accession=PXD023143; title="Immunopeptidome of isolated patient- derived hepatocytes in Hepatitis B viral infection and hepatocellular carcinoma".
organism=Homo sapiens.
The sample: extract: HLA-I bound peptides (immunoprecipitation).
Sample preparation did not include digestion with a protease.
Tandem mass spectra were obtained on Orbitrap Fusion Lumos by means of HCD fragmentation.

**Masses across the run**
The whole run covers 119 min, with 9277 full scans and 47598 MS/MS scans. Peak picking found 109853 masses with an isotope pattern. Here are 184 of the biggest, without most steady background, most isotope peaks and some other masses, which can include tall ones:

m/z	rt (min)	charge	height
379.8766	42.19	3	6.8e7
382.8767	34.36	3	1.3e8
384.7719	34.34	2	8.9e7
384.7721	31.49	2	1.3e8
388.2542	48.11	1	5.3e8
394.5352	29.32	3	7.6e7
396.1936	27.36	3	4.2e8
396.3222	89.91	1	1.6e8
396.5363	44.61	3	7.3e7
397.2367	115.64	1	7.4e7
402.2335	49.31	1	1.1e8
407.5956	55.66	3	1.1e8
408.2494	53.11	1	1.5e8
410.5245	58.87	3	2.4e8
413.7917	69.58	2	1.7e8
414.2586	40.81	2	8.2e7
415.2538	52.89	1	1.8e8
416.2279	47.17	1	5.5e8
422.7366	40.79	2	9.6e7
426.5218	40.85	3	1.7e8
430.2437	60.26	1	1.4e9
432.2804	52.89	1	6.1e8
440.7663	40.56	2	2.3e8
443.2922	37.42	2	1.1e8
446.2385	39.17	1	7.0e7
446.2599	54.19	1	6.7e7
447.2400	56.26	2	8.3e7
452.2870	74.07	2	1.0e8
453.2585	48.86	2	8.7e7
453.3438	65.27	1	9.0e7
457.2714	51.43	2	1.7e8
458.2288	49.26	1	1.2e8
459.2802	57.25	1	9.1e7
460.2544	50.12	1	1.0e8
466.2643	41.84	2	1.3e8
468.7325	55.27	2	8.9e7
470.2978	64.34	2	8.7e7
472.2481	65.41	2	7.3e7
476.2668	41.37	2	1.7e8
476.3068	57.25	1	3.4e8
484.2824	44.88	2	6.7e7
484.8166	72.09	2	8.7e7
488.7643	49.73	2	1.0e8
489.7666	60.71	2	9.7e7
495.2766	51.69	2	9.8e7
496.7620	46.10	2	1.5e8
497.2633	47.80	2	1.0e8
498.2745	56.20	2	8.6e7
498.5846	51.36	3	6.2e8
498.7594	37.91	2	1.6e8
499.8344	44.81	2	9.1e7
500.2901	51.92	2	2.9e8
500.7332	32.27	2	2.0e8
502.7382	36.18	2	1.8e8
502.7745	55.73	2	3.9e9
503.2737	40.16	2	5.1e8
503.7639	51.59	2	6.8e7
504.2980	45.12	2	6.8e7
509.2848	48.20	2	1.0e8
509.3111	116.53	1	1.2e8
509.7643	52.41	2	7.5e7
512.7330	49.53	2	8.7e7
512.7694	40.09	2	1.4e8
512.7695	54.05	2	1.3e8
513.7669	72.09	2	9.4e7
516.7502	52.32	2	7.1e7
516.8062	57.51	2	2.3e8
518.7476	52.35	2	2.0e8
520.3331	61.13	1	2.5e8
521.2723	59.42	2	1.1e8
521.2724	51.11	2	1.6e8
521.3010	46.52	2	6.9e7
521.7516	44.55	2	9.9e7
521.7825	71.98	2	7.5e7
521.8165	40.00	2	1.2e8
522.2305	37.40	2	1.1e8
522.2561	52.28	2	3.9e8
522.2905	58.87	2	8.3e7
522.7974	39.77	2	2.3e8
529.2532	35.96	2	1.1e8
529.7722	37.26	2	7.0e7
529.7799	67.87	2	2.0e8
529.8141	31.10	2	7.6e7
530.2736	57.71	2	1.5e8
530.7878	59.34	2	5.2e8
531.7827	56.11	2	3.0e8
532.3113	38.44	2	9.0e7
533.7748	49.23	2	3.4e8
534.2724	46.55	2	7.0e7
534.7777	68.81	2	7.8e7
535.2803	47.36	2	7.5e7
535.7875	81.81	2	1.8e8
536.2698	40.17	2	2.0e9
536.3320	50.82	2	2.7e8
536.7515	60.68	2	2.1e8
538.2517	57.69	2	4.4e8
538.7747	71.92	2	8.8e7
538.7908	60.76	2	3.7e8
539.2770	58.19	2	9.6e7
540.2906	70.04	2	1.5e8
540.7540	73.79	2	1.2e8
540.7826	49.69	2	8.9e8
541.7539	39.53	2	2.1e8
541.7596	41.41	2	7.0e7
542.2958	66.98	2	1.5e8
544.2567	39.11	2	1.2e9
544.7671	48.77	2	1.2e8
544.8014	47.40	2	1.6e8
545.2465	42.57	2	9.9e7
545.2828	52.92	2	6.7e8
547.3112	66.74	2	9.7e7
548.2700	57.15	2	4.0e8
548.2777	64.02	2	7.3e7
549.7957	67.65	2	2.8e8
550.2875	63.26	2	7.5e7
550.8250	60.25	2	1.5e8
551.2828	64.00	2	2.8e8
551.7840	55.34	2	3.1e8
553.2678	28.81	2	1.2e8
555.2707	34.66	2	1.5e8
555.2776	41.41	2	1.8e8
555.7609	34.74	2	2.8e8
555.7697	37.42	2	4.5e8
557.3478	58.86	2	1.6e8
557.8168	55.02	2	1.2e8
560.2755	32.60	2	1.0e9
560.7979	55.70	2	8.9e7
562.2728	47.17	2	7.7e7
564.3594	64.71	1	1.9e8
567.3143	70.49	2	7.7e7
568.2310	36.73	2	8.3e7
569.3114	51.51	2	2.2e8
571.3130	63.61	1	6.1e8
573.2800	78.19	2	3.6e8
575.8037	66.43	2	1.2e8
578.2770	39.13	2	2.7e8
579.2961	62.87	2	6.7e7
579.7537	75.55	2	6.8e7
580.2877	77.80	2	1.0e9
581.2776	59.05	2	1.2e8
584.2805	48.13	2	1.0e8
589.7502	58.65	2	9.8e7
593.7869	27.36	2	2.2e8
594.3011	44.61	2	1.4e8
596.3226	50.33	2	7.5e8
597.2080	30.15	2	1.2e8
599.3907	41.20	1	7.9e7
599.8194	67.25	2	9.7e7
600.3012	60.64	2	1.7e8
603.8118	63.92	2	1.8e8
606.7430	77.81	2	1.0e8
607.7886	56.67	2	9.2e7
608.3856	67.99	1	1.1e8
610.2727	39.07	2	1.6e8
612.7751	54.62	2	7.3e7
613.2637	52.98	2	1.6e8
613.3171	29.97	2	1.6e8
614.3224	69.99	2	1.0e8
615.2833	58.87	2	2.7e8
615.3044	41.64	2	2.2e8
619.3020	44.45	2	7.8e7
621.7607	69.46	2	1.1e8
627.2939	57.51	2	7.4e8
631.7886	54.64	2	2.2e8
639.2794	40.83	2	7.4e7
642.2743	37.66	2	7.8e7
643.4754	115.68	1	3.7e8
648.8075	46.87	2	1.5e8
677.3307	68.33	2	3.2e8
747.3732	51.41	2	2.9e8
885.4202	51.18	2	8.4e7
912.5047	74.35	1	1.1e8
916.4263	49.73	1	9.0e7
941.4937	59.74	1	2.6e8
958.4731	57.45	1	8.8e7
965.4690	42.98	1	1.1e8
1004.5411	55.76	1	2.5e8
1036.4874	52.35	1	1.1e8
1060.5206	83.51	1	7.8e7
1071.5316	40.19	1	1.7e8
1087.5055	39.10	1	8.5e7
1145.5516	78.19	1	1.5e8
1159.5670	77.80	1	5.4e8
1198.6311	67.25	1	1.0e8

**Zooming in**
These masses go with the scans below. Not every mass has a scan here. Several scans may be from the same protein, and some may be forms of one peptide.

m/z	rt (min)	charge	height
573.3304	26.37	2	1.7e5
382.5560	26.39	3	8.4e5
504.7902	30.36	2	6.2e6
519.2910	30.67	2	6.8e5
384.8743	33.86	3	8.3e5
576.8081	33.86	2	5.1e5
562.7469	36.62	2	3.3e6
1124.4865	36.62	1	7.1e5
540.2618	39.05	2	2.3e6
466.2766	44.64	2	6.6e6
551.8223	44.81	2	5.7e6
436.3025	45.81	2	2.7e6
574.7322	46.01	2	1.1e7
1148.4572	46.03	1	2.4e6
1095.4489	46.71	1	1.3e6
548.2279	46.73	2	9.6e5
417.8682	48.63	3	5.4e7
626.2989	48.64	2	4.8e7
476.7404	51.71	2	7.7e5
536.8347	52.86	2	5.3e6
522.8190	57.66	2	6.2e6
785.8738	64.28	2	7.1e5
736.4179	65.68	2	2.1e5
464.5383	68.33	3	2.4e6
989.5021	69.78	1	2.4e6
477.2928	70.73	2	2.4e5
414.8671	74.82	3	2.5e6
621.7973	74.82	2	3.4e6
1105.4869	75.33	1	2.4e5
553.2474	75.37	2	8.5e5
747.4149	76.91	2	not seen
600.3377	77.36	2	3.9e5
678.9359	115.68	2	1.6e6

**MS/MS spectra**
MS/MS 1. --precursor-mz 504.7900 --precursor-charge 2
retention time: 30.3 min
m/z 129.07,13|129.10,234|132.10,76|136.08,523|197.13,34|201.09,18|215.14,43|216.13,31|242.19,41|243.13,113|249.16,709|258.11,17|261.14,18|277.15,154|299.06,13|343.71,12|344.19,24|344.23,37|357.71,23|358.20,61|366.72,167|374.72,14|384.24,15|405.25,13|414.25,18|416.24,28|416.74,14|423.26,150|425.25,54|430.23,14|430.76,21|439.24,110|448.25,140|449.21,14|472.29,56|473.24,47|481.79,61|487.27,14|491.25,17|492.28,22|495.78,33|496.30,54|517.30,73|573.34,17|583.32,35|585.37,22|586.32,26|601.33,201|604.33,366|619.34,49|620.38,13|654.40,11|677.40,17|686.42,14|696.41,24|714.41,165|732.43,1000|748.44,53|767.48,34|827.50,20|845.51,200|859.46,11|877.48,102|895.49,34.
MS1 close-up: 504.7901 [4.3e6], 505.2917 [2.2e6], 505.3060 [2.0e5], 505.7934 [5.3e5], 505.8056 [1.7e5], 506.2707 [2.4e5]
What each peak is:
732.43: y7
249.16: a2
136.08: immonium Y
604.33: y6
845.51: y8
366.72: y7++
714.41: y7-H2O
277.15: b2
423.26: y8++
243.13: y2-H2O
439.24: b8++
877.48: b8
132.10: y1
517.30: y5
358.20: y7-NH3++
748.44: b7
242.19: internal-LK
344.23: internal-KSK
495.78: precursor-H2O++
216.13: internal-KS
586.32: y6-H2O
344.19: internal-SKGA
357.71: y7-H2O++
492.28: b4
827.50: y8-H2O
261.14: y2
414.25: y8-H2O++
201.09: internal-AE
677.40: b6
258.11: internal-GAE
374.72: b7++
430.23: b8-H2O++
129.07: internal-GA
405.25: b3
620.38: b5
859.46: b8-H2O
Peptide: YLKSKGAEI (99%)

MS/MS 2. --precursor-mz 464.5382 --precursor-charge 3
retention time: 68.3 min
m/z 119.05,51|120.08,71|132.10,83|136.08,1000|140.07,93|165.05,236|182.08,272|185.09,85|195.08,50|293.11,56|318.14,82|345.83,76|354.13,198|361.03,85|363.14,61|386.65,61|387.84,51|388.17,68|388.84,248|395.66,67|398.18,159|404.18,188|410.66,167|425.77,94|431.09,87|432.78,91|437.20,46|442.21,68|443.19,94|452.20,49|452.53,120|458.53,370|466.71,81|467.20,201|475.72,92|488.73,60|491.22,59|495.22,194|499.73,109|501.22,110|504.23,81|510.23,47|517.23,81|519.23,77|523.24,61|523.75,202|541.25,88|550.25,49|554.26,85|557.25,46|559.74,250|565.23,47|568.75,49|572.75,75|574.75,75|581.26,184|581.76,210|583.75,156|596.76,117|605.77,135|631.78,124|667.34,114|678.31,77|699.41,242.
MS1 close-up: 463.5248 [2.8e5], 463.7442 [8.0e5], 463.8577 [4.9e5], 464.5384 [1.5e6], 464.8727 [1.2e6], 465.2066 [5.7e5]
What each peak is: no assignments
Peptide: no reliable match

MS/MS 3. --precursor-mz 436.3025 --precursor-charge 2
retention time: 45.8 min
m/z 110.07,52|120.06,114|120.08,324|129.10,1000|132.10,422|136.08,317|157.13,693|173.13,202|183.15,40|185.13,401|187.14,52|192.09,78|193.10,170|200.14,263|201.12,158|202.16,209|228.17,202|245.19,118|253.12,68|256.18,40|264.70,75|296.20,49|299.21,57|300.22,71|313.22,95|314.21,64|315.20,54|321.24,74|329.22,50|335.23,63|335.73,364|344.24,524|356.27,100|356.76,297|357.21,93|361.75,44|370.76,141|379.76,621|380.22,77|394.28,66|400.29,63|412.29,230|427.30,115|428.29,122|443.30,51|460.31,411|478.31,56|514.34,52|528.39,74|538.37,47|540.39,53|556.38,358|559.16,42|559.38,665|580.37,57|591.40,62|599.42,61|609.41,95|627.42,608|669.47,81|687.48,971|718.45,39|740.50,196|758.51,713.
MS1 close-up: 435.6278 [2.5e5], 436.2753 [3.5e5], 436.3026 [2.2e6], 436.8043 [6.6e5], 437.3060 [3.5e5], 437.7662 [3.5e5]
What each peak is:
687.48: y6
758.51: y7
157.13: a2
559.38: y5
379.76: y7++
627.42: b6
344.24: y6++
132.10: y1
460.31: y4
185.13: b2
335.73: y6-NH3++
200.14: internal-AK
412.29: b4
173.13: internal-SL-CO
228.17: internal-KV
740.50: b7
201.12: internal-SL
370.76: b7++
428.29: internal-VKSL
245.19: y2
427.30: precursor-H2O++
356.27: internal-KVK
609.41: b6-H2O
313.22: b3
669.47: y6-H2O
394.28: b4-H2O
314.21: b6++
599.42: a6
299.21: internal-AKV
315.20: internal-VKS
540.39: b5
443.30: internal-KVKS
329.22: internal-KSL
361.75: b7-H2O++
Peptide: LAKVKSLL (99%)

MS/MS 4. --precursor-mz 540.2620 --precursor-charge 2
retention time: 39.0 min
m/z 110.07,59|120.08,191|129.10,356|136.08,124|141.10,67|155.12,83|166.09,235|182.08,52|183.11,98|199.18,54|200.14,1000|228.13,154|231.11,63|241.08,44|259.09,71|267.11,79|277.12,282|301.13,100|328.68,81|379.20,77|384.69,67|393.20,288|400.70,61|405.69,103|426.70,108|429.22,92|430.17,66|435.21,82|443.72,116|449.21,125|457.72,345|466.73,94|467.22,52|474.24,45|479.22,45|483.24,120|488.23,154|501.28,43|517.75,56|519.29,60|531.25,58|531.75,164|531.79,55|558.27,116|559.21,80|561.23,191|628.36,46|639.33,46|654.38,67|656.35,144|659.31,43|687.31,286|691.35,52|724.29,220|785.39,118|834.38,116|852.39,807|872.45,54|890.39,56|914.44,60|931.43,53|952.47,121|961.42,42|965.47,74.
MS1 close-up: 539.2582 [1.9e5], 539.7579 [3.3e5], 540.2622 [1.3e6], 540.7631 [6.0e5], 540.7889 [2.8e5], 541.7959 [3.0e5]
What each peak is:
200.14: a2
852.39: y6
457.72: b7++
393.20: b6++
277.12: y2-H2O
166.09: y1
724.29: y5
120.08: immonium F
561.23: y4
531.75: precursor-NH3++
228.13: b2
656.35: b5
449.21: b7-NH3++
136.08: immonium Y
483.24: y7++
785.39: b6
834.38: y6-H2O
558.27: internal-KYHE
426.70: y6++
301.13: internal-YH
429.22: internal-KYH
328.68: b5++
559.21: internal-YHEE
267.11: internal-HE
965.47: y7
259.09: internal-EE
384.69: b6-NH3++
430.17: internal-YHE
914.44: b7
519.29: b4
110.07: immonium H
531.25: precursor-H2O++
628.36: a5
639.33: b5-NH3
474.24: y7-H2O++
241.08: internal-EE-H2O
501.28: b4-H2O
Peptide: NIKYHEEF (99%)

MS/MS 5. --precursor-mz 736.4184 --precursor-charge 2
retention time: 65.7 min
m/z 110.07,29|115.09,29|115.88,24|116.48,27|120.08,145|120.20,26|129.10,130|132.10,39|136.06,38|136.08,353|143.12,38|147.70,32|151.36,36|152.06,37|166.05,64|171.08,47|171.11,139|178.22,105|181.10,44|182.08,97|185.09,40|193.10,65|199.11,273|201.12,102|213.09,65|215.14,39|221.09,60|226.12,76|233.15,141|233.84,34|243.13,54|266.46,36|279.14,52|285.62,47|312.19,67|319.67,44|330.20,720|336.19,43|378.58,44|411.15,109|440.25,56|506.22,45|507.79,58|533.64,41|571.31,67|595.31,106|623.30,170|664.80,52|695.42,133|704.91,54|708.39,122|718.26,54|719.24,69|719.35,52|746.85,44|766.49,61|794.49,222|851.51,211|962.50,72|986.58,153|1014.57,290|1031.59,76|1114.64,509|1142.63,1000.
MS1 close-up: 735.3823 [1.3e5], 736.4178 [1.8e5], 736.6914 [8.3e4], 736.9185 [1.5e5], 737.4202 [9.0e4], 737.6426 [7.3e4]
What each peak is:
1142.63: b11
330.20: y3
1114.64: a11
136.08: immonium Y
1014.57: b10
199.11: internal-PT
794.49: b8
851.51: b9
986.58: a10
233.15: y2
171.11: b2
695.42: b7
226.12: internal-QP
312.19: y3-H2O
193.10: internal-GY-CO
766.49: a8
221.09: internal-GY
507.79: b10++
440.25: y4-H2O
181.10: internal-PT-H2O
185.09: internal-PS
215.14: y2-H2O
132.10: y1
143.12: a2
Peptide: LGRIPSAVGYQPTL (99%)

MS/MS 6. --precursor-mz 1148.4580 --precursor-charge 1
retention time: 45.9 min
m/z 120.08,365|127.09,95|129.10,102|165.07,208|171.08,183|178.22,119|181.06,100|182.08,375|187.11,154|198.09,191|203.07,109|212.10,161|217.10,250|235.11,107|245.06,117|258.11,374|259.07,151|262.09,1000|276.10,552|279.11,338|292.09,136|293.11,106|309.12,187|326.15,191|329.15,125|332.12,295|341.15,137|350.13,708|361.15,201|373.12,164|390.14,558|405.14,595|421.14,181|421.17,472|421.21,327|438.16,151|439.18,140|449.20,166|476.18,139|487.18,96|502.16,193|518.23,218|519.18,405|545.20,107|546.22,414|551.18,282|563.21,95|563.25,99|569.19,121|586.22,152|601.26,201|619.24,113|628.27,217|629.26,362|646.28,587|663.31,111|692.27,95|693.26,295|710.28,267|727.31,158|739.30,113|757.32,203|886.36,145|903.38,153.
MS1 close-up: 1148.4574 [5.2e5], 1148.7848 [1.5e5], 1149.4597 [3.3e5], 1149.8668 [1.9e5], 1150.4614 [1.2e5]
What each peak is:
350.13: b3
405.14: internal-M[+15.9949]QE
646.28: b6-CH4SO
390.14: internal-NM[+15.9949]Q
421.17: y3-H2O
546.22: b5-NH3
519.18: internal-NM[+15.9949]QE
182.08: y1
120.08: immonium F
421.21: a4
693.26: b6-NH3
710.28: b6
361.15: internal-VNM[+15.9949]
449.20: b4
903.38: b8-CH4SO
586.22: y4
439.18: y3
476.18: internal-DVNM[+15.9949]
329.15: internal-DVN
569.19: y4-NH3
235.11: b2
293.11: y2-H2O
563.25: b5
692.27: b6-H2O
Peptide: FSDVNM[+15.9949]QEY (99%)

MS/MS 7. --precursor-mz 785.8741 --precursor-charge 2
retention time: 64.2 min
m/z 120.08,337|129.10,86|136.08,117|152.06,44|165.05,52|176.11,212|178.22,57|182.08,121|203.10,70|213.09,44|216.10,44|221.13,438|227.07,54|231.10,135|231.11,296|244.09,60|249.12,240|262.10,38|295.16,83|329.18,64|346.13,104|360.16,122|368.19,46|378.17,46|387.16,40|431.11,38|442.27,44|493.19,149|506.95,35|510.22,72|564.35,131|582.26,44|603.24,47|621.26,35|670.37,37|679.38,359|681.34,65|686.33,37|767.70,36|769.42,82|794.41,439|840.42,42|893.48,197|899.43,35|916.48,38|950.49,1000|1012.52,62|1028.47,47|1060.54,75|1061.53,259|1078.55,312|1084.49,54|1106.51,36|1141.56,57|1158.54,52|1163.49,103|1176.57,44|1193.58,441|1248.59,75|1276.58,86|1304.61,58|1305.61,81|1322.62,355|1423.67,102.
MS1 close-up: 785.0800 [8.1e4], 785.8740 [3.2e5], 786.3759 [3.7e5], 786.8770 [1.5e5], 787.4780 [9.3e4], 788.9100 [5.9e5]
What each peak is:
950.49: y8
1193.58: y10
794.41: y6
221.13: a2
679.38: y5
1322.62: y11
120.08: immonium F
1078.55: y9
231.11: b2-H2O
1061.53: y9-NH3
249.12: b2
893.48: y7
493.19: b4
231.10: internal-TE
564.35: y4
360.16: b3-H2O
182.08: y1
136.08: immonium Y
346.13: internal-TED
1163.49: b10
1423.67: y12
1276.58: b11
295.16: y2
1305.61: y11-H2O isotope
1060.54: y9-H2O
1248.59: a11
203.10: internal-TE-CO
244.09: internal-DQ
1304.61: y11-H2O
603.24: b5-H2O
378.17: b3
213.09: internal-TE-H2O
216.10: internal-DQ-CO
582.26: b10++
387.16: internal-DDR
686.33: b12-H2O++
Peptide: FTEDQGVDDRLLY (99%)

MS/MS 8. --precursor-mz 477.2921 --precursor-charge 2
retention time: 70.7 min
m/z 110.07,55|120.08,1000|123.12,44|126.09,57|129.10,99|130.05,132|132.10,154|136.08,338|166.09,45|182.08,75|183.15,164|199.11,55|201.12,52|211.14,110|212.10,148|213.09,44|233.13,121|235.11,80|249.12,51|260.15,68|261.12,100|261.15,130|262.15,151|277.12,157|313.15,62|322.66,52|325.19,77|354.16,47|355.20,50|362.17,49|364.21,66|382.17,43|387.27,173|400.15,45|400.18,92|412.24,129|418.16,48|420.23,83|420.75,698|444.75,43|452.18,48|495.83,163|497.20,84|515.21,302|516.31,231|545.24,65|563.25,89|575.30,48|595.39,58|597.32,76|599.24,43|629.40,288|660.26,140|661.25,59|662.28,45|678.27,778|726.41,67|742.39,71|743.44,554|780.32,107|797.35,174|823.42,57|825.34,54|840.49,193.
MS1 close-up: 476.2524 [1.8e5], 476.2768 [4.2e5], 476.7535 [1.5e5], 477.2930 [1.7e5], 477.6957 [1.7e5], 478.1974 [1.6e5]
What each peak is:
420.75: y7++
743.44: y6
629.40: y5
516.31: y4
840.49: y7
387.27: y3
183.15: a2
132.10: y1
412.24: y7-NH3++
211.14: b2
325.19: b3
726.41: y6-NH3
Peptide: LPNIEVRL (99%)

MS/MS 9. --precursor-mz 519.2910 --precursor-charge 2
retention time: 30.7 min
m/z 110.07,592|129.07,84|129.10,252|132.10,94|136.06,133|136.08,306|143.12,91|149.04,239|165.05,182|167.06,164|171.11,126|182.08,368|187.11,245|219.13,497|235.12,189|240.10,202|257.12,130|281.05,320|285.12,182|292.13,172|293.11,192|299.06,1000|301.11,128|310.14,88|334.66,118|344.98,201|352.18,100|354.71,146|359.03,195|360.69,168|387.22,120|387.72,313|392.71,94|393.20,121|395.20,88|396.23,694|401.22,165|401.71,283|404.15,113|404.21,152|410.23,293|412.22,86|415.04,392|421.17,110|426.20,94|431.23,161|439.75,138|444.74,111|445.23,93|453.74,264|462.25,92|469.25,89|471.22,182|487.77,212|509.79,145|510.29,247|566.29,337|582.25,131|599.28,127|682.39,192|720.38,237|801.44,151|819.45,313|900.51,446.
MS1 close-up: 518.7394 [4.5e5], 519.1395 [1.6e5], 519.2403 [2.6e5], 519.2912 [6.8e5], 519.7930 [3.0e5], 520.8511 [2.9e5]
What each peak is:
110.07: immonium H
219.13: y2
900.51: y8
819.45: b7
410.23: b7++
401.71: b7-NH3++
453.74: b8++
510.29: precursor-H2O++
720.38: b6
682.39: internal-PKTQQV
235.12: b2
360.69: b6++
401.22: b7-H2O++
801.44: b7-H2O
444.74: b8-H2O++
352.18: b6-NH3++
132.10: y1
445.23: b8-NH3++
Peptide: HPKTQQVSL (99%)

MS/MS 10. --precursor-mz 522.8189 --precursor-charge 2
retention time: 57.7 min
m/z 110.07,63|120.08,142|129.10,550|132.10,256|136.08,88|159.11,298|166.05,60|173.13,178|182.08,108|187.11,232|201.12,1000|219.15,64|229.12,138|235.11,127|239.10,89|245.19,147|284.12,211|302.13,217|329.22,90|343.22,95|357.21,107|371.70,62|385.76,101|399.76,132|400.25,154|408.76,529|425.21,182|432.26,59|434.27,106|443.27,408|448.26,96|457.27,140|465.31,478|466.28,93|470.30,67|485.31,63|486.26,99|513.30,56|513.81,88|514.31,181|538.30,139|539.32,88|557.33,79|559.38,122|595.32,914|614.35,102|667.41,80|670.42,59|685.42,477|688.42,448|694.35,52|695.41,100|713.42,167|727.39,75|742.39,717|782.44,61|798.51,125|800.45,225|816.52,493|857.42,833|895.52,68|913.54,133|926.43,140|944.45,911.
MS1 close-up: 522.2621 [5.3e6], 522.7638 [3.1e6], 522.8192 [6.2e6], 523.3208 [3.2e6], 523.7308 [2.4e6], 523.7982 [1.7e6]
What each peak is:
201.12: a2
408.76: y7++
816.52: y7
465.31: y8++
685.42: a6
688.42: y6
132.10: y1
800.45: b7
514.31: precursor-NH3++
713.42: b6
400.25: y7-NH3++
245.19: y2
457.27: b8++
229.12: b2
913.54: b8
399.76: y7-H2O++
798.51: y7-H2O
559.38: y5
357.21: b3
614.35: b5
695.41: b6-H2O
486.26: b4
448.26: b8-H2O++
329.22: a3
513.81: precursor-H2O++
895.52: b8-H2O
485.31: internal-KEKV
782.44: b7-H2O
670.42: y6-H2O
Peptide: DLKEKVSLL (99%)
Looks chimeric with: VSDFGLSRY, 2+, precursor 522.26. Ions: y1 182.08, b2 187.11, b3 302.13, y3 425.21, y4 538.30, y5 595.32, y6 742.39, y7 857.42, y8 944.45

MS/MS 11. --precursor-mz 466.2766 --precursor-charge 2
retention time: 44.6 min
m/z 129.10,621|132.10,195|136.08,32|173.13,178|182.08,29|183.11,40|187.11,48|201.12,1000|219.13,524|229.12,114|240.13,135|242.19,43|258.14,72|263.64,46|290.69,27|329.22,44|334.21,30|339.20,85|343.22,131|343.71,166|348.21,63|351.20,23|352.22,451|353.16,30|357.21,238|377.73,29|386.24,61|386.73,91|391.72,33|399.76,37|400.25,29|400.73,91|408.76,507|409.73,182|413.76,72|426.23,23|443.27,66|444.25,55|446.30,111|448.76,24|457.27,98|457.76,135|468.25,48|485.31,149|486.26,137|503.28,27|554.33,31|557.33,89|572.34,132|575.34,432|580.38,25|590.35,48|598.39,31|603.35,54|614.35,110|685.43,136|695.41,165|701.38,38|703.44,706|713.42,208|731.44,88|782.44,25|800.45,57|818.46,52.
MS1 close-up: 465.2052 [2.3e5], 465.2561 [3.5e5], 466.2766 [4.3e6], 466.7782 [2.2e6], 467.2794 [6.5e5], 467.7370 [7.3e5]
Relative to scan 10, the neutral mass is about 113.08 Da lighter. Shared peaks include scan 10's b2, b3, b4, b5, b6, b7 and y1. Moved by the same mass, divided by the ion's charge: that scan's b8++ to 400.73 (b7++ here), y5 to 446.30 (y4 here), y6 to 575.34 (y5 here), y7 to 703.44 (y6 here), y7++ to 352.22 (y6++ here).
What each peak is:
201.12: a2
703.44: y6
219.13: y2
408.76: y7++
352.22: y6++
575.34: y5
357.21: b3
713.42: b6
132.10: y1
343.71: y6-NH3++
695.41: b6-H2O
485.31: internal-KEKV
486.26: b4
685.43: y6-H2O
240.13: internal-KE-H2O
457.76: precursor-NH3++
343.22: y6-H2O++
229.12: b2
446.30: y4
614.35: b5
457.27: precursor-H2O++
400.73: b7++
557.33: y5-H2O
339.20: b3-H2O
258.14: internal-KE
348.21: b6-H2O++
386.24: internal-KEK
800.45: b7
444.25: internal-EKVS
187.11: internal-VS
468.25: b4-H2O
329.22: a3
242.19: internal-LK
399.76: y7-H2O++
391.72: b7-H2O++
400.25: y7-NH3++
782.44: b7-H2O
Peptide: DLKEKVSL (99%)

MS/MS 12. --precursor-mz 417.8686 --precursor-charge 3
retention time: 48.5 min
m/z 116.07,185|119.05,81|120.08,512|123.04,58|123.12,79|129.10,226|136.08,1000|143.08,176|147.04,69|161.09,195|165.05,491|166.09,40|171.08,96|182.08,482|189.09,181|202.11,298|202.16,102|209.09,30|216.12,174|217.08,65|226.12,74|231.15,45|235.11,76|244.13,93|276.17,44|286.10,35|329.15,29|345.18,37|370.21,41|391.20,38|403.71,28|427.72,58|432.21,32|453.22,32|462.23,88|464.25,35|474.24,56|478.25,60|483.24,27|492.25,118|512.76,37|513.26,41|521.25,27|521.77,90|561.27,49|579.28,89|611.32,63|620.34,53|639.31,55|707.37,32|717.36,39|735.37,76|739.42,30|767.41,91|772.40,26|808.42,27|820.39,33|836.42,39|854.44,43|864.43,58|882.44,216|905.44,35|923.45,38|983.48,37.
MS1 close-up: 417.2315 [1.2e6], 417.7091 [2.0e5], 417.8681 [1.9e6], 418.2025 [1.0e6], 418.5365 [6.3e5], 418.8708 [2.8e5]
What each peak is:
136.08: immonium Y
120.08: immonium F
182.08: y1
161.09: a2
189.09: b2
492.25: internal-TDKF
171.08: b2-H2O
244.13: internal-DK
579.28: b5
462.23: b8++
217.08: internal-TD
561.27: b5-H2O
276.17: internal-KF
923.45: b8
391.20: internal-DKF
345.18: internal-TDK
905.44: b8-H2O
286.10: b3-H2O
820.39: y6
453.22: b8-H2O++
432.21: b4
707.37: b6
329.15: y2
808.42: b7
Peptide: STDKFKTDFY (99%)

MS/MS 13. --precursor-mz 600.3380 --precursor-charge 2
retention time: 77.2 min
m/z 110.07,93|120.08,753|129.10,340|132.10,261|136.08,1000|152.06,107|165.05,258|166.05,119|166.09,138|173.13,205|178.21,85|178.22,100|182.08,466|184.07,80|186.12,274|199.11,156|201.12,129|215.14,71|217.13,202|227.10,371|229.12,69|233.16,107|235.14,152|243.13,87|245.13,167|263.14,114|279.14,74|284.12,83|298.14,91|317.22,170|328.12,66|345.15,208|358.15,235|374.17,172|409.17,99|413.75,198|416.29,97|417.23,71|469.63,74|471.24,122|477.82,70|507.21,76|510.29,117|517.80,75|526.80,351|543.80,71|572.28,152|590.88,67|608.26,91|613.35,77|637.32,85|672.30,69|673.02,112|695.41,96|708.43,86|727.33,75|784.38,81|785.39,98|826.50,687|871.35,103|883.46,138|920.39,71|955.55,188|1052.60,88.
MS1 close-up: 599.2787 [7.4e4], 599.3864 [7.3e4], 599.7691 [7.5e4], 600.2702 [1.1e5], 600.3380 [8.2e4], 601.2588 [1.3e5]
What each peak is:
120.08: immonium F
826.50: y8
526.80: y10++
132.10: y1
217.13: a2
413.75: y8++
955.55: y9
374.17: b3
317.22: y3
245.13: b2
883.46: b8
510.29: internal-PEALV
416.29: y4
298.14: internal-PEA
1052.60: y10
637.32: internal-PEPEAL
784.38: b7
517.80: y10-H2O++
Peptide: FPEPEALVGKL (99%)

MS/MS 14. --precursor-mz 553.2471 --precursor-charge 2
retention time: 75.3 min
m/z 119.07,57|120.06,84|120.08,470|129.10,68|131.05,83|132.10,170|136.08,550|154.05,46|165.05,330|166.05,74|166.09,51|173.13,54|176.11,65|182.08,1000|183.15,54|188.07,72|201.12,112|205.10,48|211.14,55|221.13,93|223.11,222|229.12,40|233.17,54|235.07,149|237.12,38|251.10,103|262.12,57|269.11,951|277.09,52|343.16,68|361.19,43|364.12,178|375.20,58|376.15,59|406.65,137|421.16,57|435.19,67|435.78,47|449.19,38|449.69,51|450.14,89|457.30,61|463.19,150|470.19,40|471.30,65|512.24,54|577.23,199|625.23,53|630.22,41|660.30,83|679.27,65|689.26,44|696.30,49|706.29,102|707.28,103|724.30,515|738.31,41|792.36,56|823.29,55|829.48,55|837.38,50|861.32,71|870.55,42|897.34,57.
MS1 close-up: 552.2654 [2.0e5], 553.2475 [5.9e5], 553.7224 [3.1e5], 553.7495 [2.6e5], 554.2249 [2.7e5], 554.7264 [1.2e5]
What each peak is:
182.08: y1
269.11: y2
136.08: immonium Y
724.30: b6
120.08: immonium F
577.23: b5
364.12: b3
463.19: b4
235.07: b2
201.12: internal-LS
707.28: b6-NH3
251.10: y2-H2O
706.29: b6-H2O
660.30: b6-CH4SO
343.16: internal-EVN
435.19: a4
376.15: internal-M[+15.9949]EV
375.20: internal-NFL
262.12: internal-NF
173.13: internal-LS-CO
277.09: internal-M[+15.9949]E
837.38: b7
696.30: a6
361.19: internal-VNF
229.12: internal-EV
Peptide: SM[+15.9949]EVNFLSY (99%)

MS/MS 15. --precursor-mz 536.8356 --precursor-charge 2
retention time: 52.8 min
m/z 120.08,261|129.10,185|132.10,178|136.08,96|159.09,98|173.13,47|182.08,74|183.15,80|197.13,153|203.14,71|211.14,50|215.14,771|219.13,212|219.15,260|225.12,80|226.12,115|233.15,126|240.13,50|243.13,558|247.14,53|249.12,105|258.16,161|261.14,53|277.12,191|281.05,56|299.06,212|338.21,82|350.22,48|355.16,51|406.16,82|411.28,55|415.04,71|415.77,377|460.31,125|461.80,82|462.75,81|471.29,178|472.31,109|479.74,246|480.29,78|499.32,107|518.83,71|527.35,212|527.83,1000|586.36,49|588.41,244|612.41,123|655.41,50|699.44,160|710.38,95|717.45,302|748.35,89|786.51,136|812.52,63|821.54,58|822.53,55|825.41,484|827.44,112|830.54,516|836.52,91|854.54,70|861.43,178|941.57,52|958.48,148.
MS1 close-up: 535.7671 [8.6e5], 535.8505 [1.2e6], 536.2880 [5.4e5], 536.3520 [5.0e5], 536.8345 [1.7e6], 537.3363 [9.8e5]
What each peak is:
527.83: precursor-H2O++
215.14: a2
243.13: b2
830.54: y7
415.77: y7++
717.45: y6
588.41: y5
219.13: y2
471.29: b8++
132.10: y1
699.44: y6-H2O
460.31: y4
472.31: y8++
499.32: internal-EKLK
836.52: b7-H2O
338.21: b3-H2O
225.12: b2-H2O
854.54: b7
812.52: y7-H2O
941.57: b8
350.22: y6-H2O++
Peptide: EIIEKLKSL (75%) / EILEKKLSL (15%)

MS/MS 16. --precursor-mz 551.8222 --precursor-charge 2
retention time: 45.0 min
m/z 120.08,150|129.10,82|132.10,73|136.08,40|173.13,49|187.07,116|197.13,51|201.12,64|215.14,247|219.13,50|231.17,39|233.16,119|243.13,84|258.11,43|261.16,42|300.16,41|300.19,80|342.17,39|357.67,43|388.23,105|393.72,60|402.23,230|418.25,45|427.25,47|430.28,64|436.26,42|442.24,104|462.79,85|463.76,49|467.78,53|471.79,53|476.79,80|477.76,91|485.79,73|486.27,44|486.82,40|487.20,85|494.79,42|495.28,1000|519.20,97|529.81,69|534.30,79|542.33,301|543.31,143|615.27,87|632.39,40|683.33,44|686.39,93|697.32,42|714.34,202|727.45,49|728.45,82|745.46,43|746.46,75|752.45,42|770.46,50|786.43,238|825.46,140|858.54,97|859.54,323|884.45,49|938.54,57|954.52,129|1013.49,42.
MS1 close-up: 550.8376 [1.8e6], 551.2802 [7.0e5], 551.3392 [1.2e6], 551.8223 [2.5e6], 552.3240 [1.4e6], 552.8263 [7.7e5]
What each peak is:
786.43: b6-NH3
402.23: b6++
120.08: immonium F
543.31: precursor-NH3++
825.46: y7-NH3
954.52: b8-NH3
233.16: a2
442.24: b7-NH3++
686.39: y6
477.76: b8-NH3++
300.19: y3
132.10: y1
393.72: b6-NH3++
938.54: y8-NH3
486.27: b8++
261.16: b2
Peptide: FLRTREPAL (95%)

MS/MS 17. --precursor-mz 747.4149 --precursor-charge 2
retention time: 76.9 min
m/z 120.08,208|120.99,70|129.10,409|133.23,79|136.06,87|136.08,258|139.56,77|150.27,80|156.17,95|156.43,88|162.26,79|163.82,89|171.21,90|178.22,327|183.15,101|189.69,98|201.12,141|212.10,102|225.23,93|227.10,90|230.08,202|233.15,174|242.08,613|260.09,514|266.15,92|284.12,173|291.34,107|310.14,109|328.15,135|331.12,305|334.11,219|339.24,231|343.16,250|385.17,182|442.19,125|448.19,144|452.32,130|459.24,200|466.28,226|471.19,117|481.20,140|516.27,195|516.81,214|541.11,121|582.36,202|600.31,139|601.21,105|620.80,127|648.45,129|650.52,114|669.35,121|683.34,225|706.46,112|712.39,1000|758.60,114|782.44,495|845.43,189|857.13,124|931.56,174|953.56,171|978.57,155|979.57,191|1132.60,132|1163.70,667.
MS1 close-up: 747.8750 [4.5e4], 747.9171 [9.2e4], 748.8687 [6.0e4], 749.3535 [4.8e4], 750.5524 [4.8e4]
What each peak is:
712.39: y7
1163.70: y11
242.08: b3-H2O
260.09: b3
782.44: b8
331.12: b4
339.24: internal-PIK
582.36: y11++
459.24: y4
516.27: y5
979.57: b10 isotope
385.17: internal-GPET
233.15: y2
284.12: internal-GPE
953.56: y9
978.57: b10
328.15: internal-PET
452.32: internal-PIKI
648.45: internal-PIKIPV
669.35: b7
310.14: internal-PET-H2O
Peptide: DSGAPIKIPVGPETL (99%)

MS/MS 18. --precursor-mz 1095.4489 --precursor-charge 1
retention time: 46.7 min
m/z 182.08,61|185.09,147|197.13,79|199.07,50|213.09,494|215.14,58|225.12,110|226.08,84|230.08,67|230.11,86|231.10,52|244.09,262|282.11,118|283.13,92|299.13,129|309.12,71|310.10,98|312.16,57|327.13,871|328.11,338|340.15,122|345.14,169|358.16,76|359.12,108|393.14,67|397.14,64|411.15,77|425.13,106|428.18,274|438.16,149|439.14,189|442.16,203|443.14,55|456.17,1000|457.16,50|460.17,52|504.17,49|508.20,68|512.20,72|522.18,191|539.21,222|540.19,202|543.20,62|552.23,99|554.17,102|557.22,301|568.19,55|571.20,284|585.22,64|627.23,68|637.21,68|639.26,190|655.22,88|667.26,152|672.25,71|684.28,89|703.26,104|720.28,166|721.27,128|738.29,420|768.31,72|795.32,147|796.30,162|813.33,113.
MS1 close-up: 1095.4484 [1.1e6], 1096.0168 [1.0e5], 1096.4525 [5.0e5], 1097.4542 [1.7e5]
What each peak is:
738.29: y6
720.28: y6-H2O
796.30: b7-NH3
667.26: b6-NH3
795.32: b7-H2O
721.27: y6-NH3
813.33: b7
552.23: b5-H2O
283.13: y2
684.28: b6
358.16: b3
508.20: y4-H2O
182.08: y1
215.14: a2
Peptide: ELDPDNETY (99%)

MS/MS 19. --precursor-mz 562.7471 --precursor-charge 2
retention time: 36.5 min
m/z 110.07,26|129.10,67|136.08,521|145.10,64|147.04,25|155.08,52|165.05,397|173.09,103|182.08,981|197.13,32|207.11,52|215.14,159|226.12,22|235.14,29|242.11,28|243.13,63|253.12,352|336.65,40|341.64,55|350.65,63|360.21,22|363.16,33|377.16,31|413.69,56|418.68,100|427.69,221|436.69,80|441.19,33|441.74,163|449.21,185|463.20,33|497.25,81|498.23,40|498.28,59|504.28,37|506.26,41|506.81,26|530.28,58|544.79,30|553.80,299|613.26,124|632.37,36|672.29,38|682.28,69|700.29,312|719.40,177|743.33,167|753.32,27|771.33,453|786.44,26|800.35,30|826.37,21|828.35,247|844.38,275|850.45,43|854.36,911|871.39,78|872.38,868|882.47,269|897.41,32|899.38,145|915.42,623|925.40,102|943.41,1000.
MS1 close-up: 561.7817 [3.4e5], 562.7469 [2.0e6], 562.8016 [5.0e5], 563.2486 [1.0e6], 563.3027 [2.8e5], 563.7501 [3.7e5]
What each peak is:
943.41: b9
182.08: y1
854.36: b8-H2O
872.38: b8
915.42: a9
136.08: immonium Y
771.33: b7
253.12: y2
700.29: b6
844.38: a8
427.69: b8-H2O++
743.33: a7
613.26: b5
173.09: internal-AT
925.40: b9-H2O
436.69: b8++
682.28: b6-H2O
145.10: internal-AT-CO
350.65: b6++
341.64: b6-H2O++
155.08: internal-AT-H2O
498.23: b4
672.29: a6
463.20: b9-H2O++
377.16: b7-H2O++
753.32: b7-H2O
Peptide: [-17.0265]-QTERDSATAY (99%)
Looks chimeric with: ELYSKRDTL, 2+, precursor 562.80. Ions: b2 243.13, y4 504.28, y5 632.37, y6 719.40, y7 882.47

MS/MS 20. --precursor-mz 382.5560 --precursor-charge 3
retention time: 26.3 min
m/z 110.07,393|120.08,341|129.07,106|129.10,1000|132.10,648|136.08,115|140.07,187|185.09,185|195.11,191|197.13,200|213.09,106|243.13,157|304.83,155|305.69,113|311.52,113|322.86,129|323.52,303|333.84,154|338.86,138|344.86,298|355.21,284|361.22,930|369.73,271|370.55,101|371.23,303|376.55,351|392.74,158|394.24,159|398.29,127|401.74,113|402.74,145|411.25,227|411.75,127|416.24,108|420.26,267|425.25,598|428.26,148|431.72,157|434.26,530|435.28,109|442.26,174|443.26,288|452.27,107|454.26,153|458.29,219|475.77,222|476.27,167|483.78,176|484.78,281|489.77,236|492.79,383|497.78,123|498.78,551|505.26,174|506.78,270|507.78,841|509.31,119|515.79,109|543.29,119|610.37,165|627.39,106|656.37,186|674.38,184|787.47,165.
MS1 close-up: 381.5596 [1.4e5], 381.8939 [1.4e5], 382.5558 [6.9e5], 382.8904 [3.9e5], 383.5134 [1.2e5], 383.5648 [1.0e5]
What each peak is:
507.78: b8++
132.10: y1
498.78: b8-H2O++
434.26: b7-H2O++
376.55: precursor-H2O+++
443.26: b7++
369.73: b6-H2O++
458.29: y7++
656.37: y5-H2O
674.38: y5
610.37: b5-H2O
787.47: y6
394.24: y6++
243.13: y2-H2O
454.26: b4-H2O
398.29: internal-KLR
543.29: internal-RKEE
305.69: b5-H2O++
213.09: b2-H2O
Peptide: ETKLRKEEL (99%)

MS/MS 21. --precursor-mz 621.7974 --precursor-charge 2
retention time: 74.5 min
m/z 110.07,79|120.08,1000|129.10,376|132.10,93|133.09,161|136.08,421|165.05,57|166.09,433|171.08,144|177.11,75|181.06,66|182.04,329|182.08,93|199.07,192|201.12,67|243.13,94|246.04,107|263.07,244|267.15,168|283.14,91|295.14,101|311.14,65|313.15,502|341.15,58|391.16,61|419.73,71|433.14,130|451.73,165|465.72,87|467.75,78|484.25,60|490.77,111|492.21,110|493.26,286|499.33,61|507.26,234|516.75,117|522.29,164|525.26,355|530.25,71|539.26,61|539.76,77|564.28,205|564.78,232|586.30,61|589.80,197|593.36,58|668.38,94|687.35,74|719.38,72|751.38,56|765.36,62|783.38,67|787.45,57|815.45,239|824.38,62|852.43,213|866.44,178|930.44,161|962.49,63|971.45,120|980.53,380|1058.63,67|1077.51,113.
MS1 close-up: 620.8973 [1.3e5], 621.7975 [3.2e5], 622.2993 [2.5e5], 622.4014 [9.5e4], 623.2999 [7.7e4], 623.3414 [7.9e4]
What each peak is:
120.08: immonium F
313.15: y2
166.09: y1
136.08: immonium Y
980.53: y7
263.07: b2
564.78: y8++ isotope
852.43: y6
564.28: y8++
589.80: precursor-CH4SO++
199.07: b2-CH4SO
866.44: b7-CH4SO
930.44: b7
1077.51: b8
490.77: y7++
492.21: b4
295.14: y2-H2O
283.14: internal-YF-CO
465.72: b7++
539.76: b8++ isotope
719.38: b6-CH4SO
530.25: b8-H2O++
783.38: b6
311.14: internal-YF
765.36: b6-H2O
539.26: b8++
391.16: b3
586.30: internal-KYFF
751.38: y5
Peptide: DM[+15.9949]KTKYFFF (99%)

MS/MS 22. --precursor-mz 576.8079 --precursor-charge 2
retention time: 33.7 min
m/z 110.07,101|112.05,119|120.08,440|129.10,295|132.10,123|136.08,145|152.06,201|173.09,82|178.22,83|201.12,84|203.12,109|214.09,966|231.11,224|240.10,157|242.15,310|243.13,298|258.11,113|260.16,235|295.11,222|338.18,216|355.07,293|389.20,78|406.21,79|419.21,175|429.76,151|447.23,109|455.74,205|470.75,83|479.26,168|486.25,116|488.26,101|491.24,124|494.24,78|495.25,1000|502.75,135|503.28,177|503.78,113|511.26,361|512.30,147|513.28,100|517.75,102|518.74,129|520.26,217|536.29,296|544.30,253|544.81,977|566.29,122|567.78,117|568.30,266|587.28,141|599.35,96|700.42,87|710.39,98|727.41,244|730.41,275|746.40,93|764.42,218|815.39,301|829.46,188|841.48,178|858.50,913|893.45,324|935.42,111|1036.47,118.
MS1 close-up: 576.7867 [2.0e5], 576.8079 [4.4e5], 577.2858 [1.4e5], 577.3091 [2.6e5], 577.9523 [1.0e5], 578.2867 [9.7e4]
What each peak is:
544.81: precursor-CH4SO++
858.50: y7
120.08: immonium F
511.26: b8++
893.45: b7
242.15: y2-H2O
243.13: y2-NH3
730.41: y6
260.16: y2
231.11: b2-CH4SO
295.11: b2
764.42: b6
829.46: b7-CH4SO
841.48: y7-NH3
429.76: y7++
502.75: b8-NH3++
132.10: y1
447.23: b7++
746.40: b6-H2O
700.42: b6-CH4SO
389.20: y3
Peptide: FM[+15.9949]KNKVEQL (99%)

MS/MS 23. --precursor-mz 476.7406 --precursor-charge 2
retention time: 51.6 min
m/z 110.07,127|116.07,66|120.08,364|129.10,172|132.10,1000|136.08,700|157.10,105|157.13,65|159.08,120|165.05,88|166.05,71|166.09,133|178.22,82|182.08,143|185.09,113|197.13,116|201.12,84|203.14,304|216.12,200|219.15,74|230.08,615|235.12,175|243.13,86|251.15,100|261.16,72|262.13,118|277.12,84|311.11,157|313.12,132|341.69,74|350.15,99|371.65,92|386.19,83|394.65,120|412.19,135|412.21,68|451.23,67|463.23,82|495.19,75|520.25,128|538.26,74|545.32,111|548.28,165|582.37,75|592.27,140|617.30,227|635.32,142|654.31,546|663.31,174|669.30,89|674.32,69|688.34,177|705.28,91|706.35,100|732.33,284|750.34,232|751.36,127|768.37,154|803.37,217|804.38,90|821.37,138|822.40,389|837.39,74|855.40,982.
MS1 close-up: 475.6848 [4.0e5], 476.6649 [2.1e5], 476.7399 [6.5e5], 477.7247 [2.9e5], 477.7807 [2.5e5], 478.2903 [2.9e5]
What each peak is:
132.10: y1
203.14: y2
732.33: b7-H2O
750.34: b7
803.37: b8-H2O
663.31: b6
548.28: internal-PHLEA
635.32: a6
592.27: b5
821.37: b8
110.07: immonium H
185.09: a2
350.15: b3
463.23: b4
451.23: internal-HLEA
Peptide: DPHLEASAL (99%)

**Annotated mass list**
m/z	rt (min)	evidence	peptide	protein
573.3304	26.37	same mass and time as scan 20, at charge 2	ETKLRKEEL	DNMT1
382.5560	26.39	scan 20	ETKLRKEEL	DNMT1
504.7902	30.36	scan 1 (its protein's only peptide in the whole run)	YLKSKGAEI	EIF3M (rests on one peptide)
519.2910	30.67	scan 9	HPKTQQVSL	FDXACB1
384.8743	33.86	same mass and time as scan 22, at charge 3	FM[+15.9949]KNKVEQL	ERC1
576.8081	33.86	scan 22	FM[+15.9949]KNKVEQL	ERC1
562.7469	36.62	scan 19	[-17.0265]-QTERDSATAY	MFSD2A
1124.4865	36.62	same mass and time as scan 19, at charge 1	[-17.0265]-QTERDSATAY	MFSD2A
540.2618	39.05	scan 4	NIKYHEEF	LASP1
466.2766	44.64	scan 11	DLKEKVSL	ERC1
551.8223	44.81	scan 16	FLRTREPAL	EID1
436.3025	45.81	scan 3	LAKVKSLL	DNMT1
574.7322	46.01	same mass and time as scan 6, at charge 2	FSDVNM[+15.9949]QEY	SP100
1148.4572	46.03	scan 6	FSDVNM[+15.9949]QEY	SP100
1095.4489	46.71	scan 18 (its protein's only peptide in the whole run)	ELDPDNETY	SGTA (rests on one peptide)
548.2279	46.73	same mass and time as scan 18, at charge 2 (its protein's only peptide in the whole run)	ELDPDNETY	SGTA (rests on one peptide)
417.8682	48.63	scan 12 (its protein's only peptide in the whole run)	STDKFKTDFY	COPS6 (rests on one peptide)
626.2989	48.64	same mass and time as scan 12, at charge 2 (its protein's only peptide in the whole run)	STDKFKTDFY	COPS6 (rests on one peptide)
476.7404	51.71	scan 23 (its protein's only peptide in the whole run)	DPHLEASAL	NBEAL2 (rests on one peptide)
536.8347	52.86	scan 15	EIIEKLKSL (uncertain)	-
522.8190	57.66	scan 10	DLKEKVSLL	ERC1
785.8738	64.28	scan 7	FTEDQGVDDRLLY	SP100
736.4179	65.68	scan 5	LGRIPSAVGYQPTL	ATP5F1B
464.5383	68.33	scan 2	no label	-
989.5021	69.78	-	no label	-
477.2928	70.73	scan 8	LPNIEVRL	DNMT1
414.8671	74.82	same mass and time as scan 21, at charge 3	DM[+15.9949]KTKYFFF	SPCS3
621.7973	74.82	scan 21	DM[+15.9949]KTKYFFF	SPCS3
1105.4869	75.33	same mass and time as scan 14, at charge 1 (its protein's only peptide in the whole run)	SM[+15.9949]EVNFLSY	HSD11B1 (rests on one peptide)
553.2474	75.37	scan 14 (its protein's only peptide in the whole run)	SM[+15.9949]EVNFLSY	HSD11B1 (rests on one peptide)
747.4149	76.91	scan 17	DSGAPIKIPVGPETL	ATP5F1B
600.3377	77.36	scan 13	FPEPEALVGKL	FDXACB1
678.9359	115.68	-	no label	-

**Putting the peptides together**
- Scans 3, 8 and 20: 3 peptides of DNA (cytosine-5)-methyltransferase 1 (DNMT1, P26358). These scans cover residues 65-73, 79-86 and 1439-1446 of its 1616 residues.
- Scans 5 and 17: 2 peptides of ATP synthase F(1) complex subunit beta, mitochondrial (ATP5F1B, P06576). These scans cover residues 127-141 and 322-335 of its 529 residues.
- Scans 6 and 7: 2 peptides of Nuclear autoantigen Sp-100 (SP100, P23497). These scans cover residues 38-50 and 126-134 of its 879 residues.
- Scans 9 and 13: 2 peptides of Ferredoxin-fold anticodon-binding domain-containing protein 1 (FDXACB1, Q9BRP7). These scans cover residues 219-229 and 578-586 of its 624 residues.
- Scans 10, 11 and 22: 3 peptides of ELKS/Rab6-interacting/CAST family member 1 (ERC1, Q8IUD2). These scans cover residues 435-443 and 656-664 of its 1116 residues.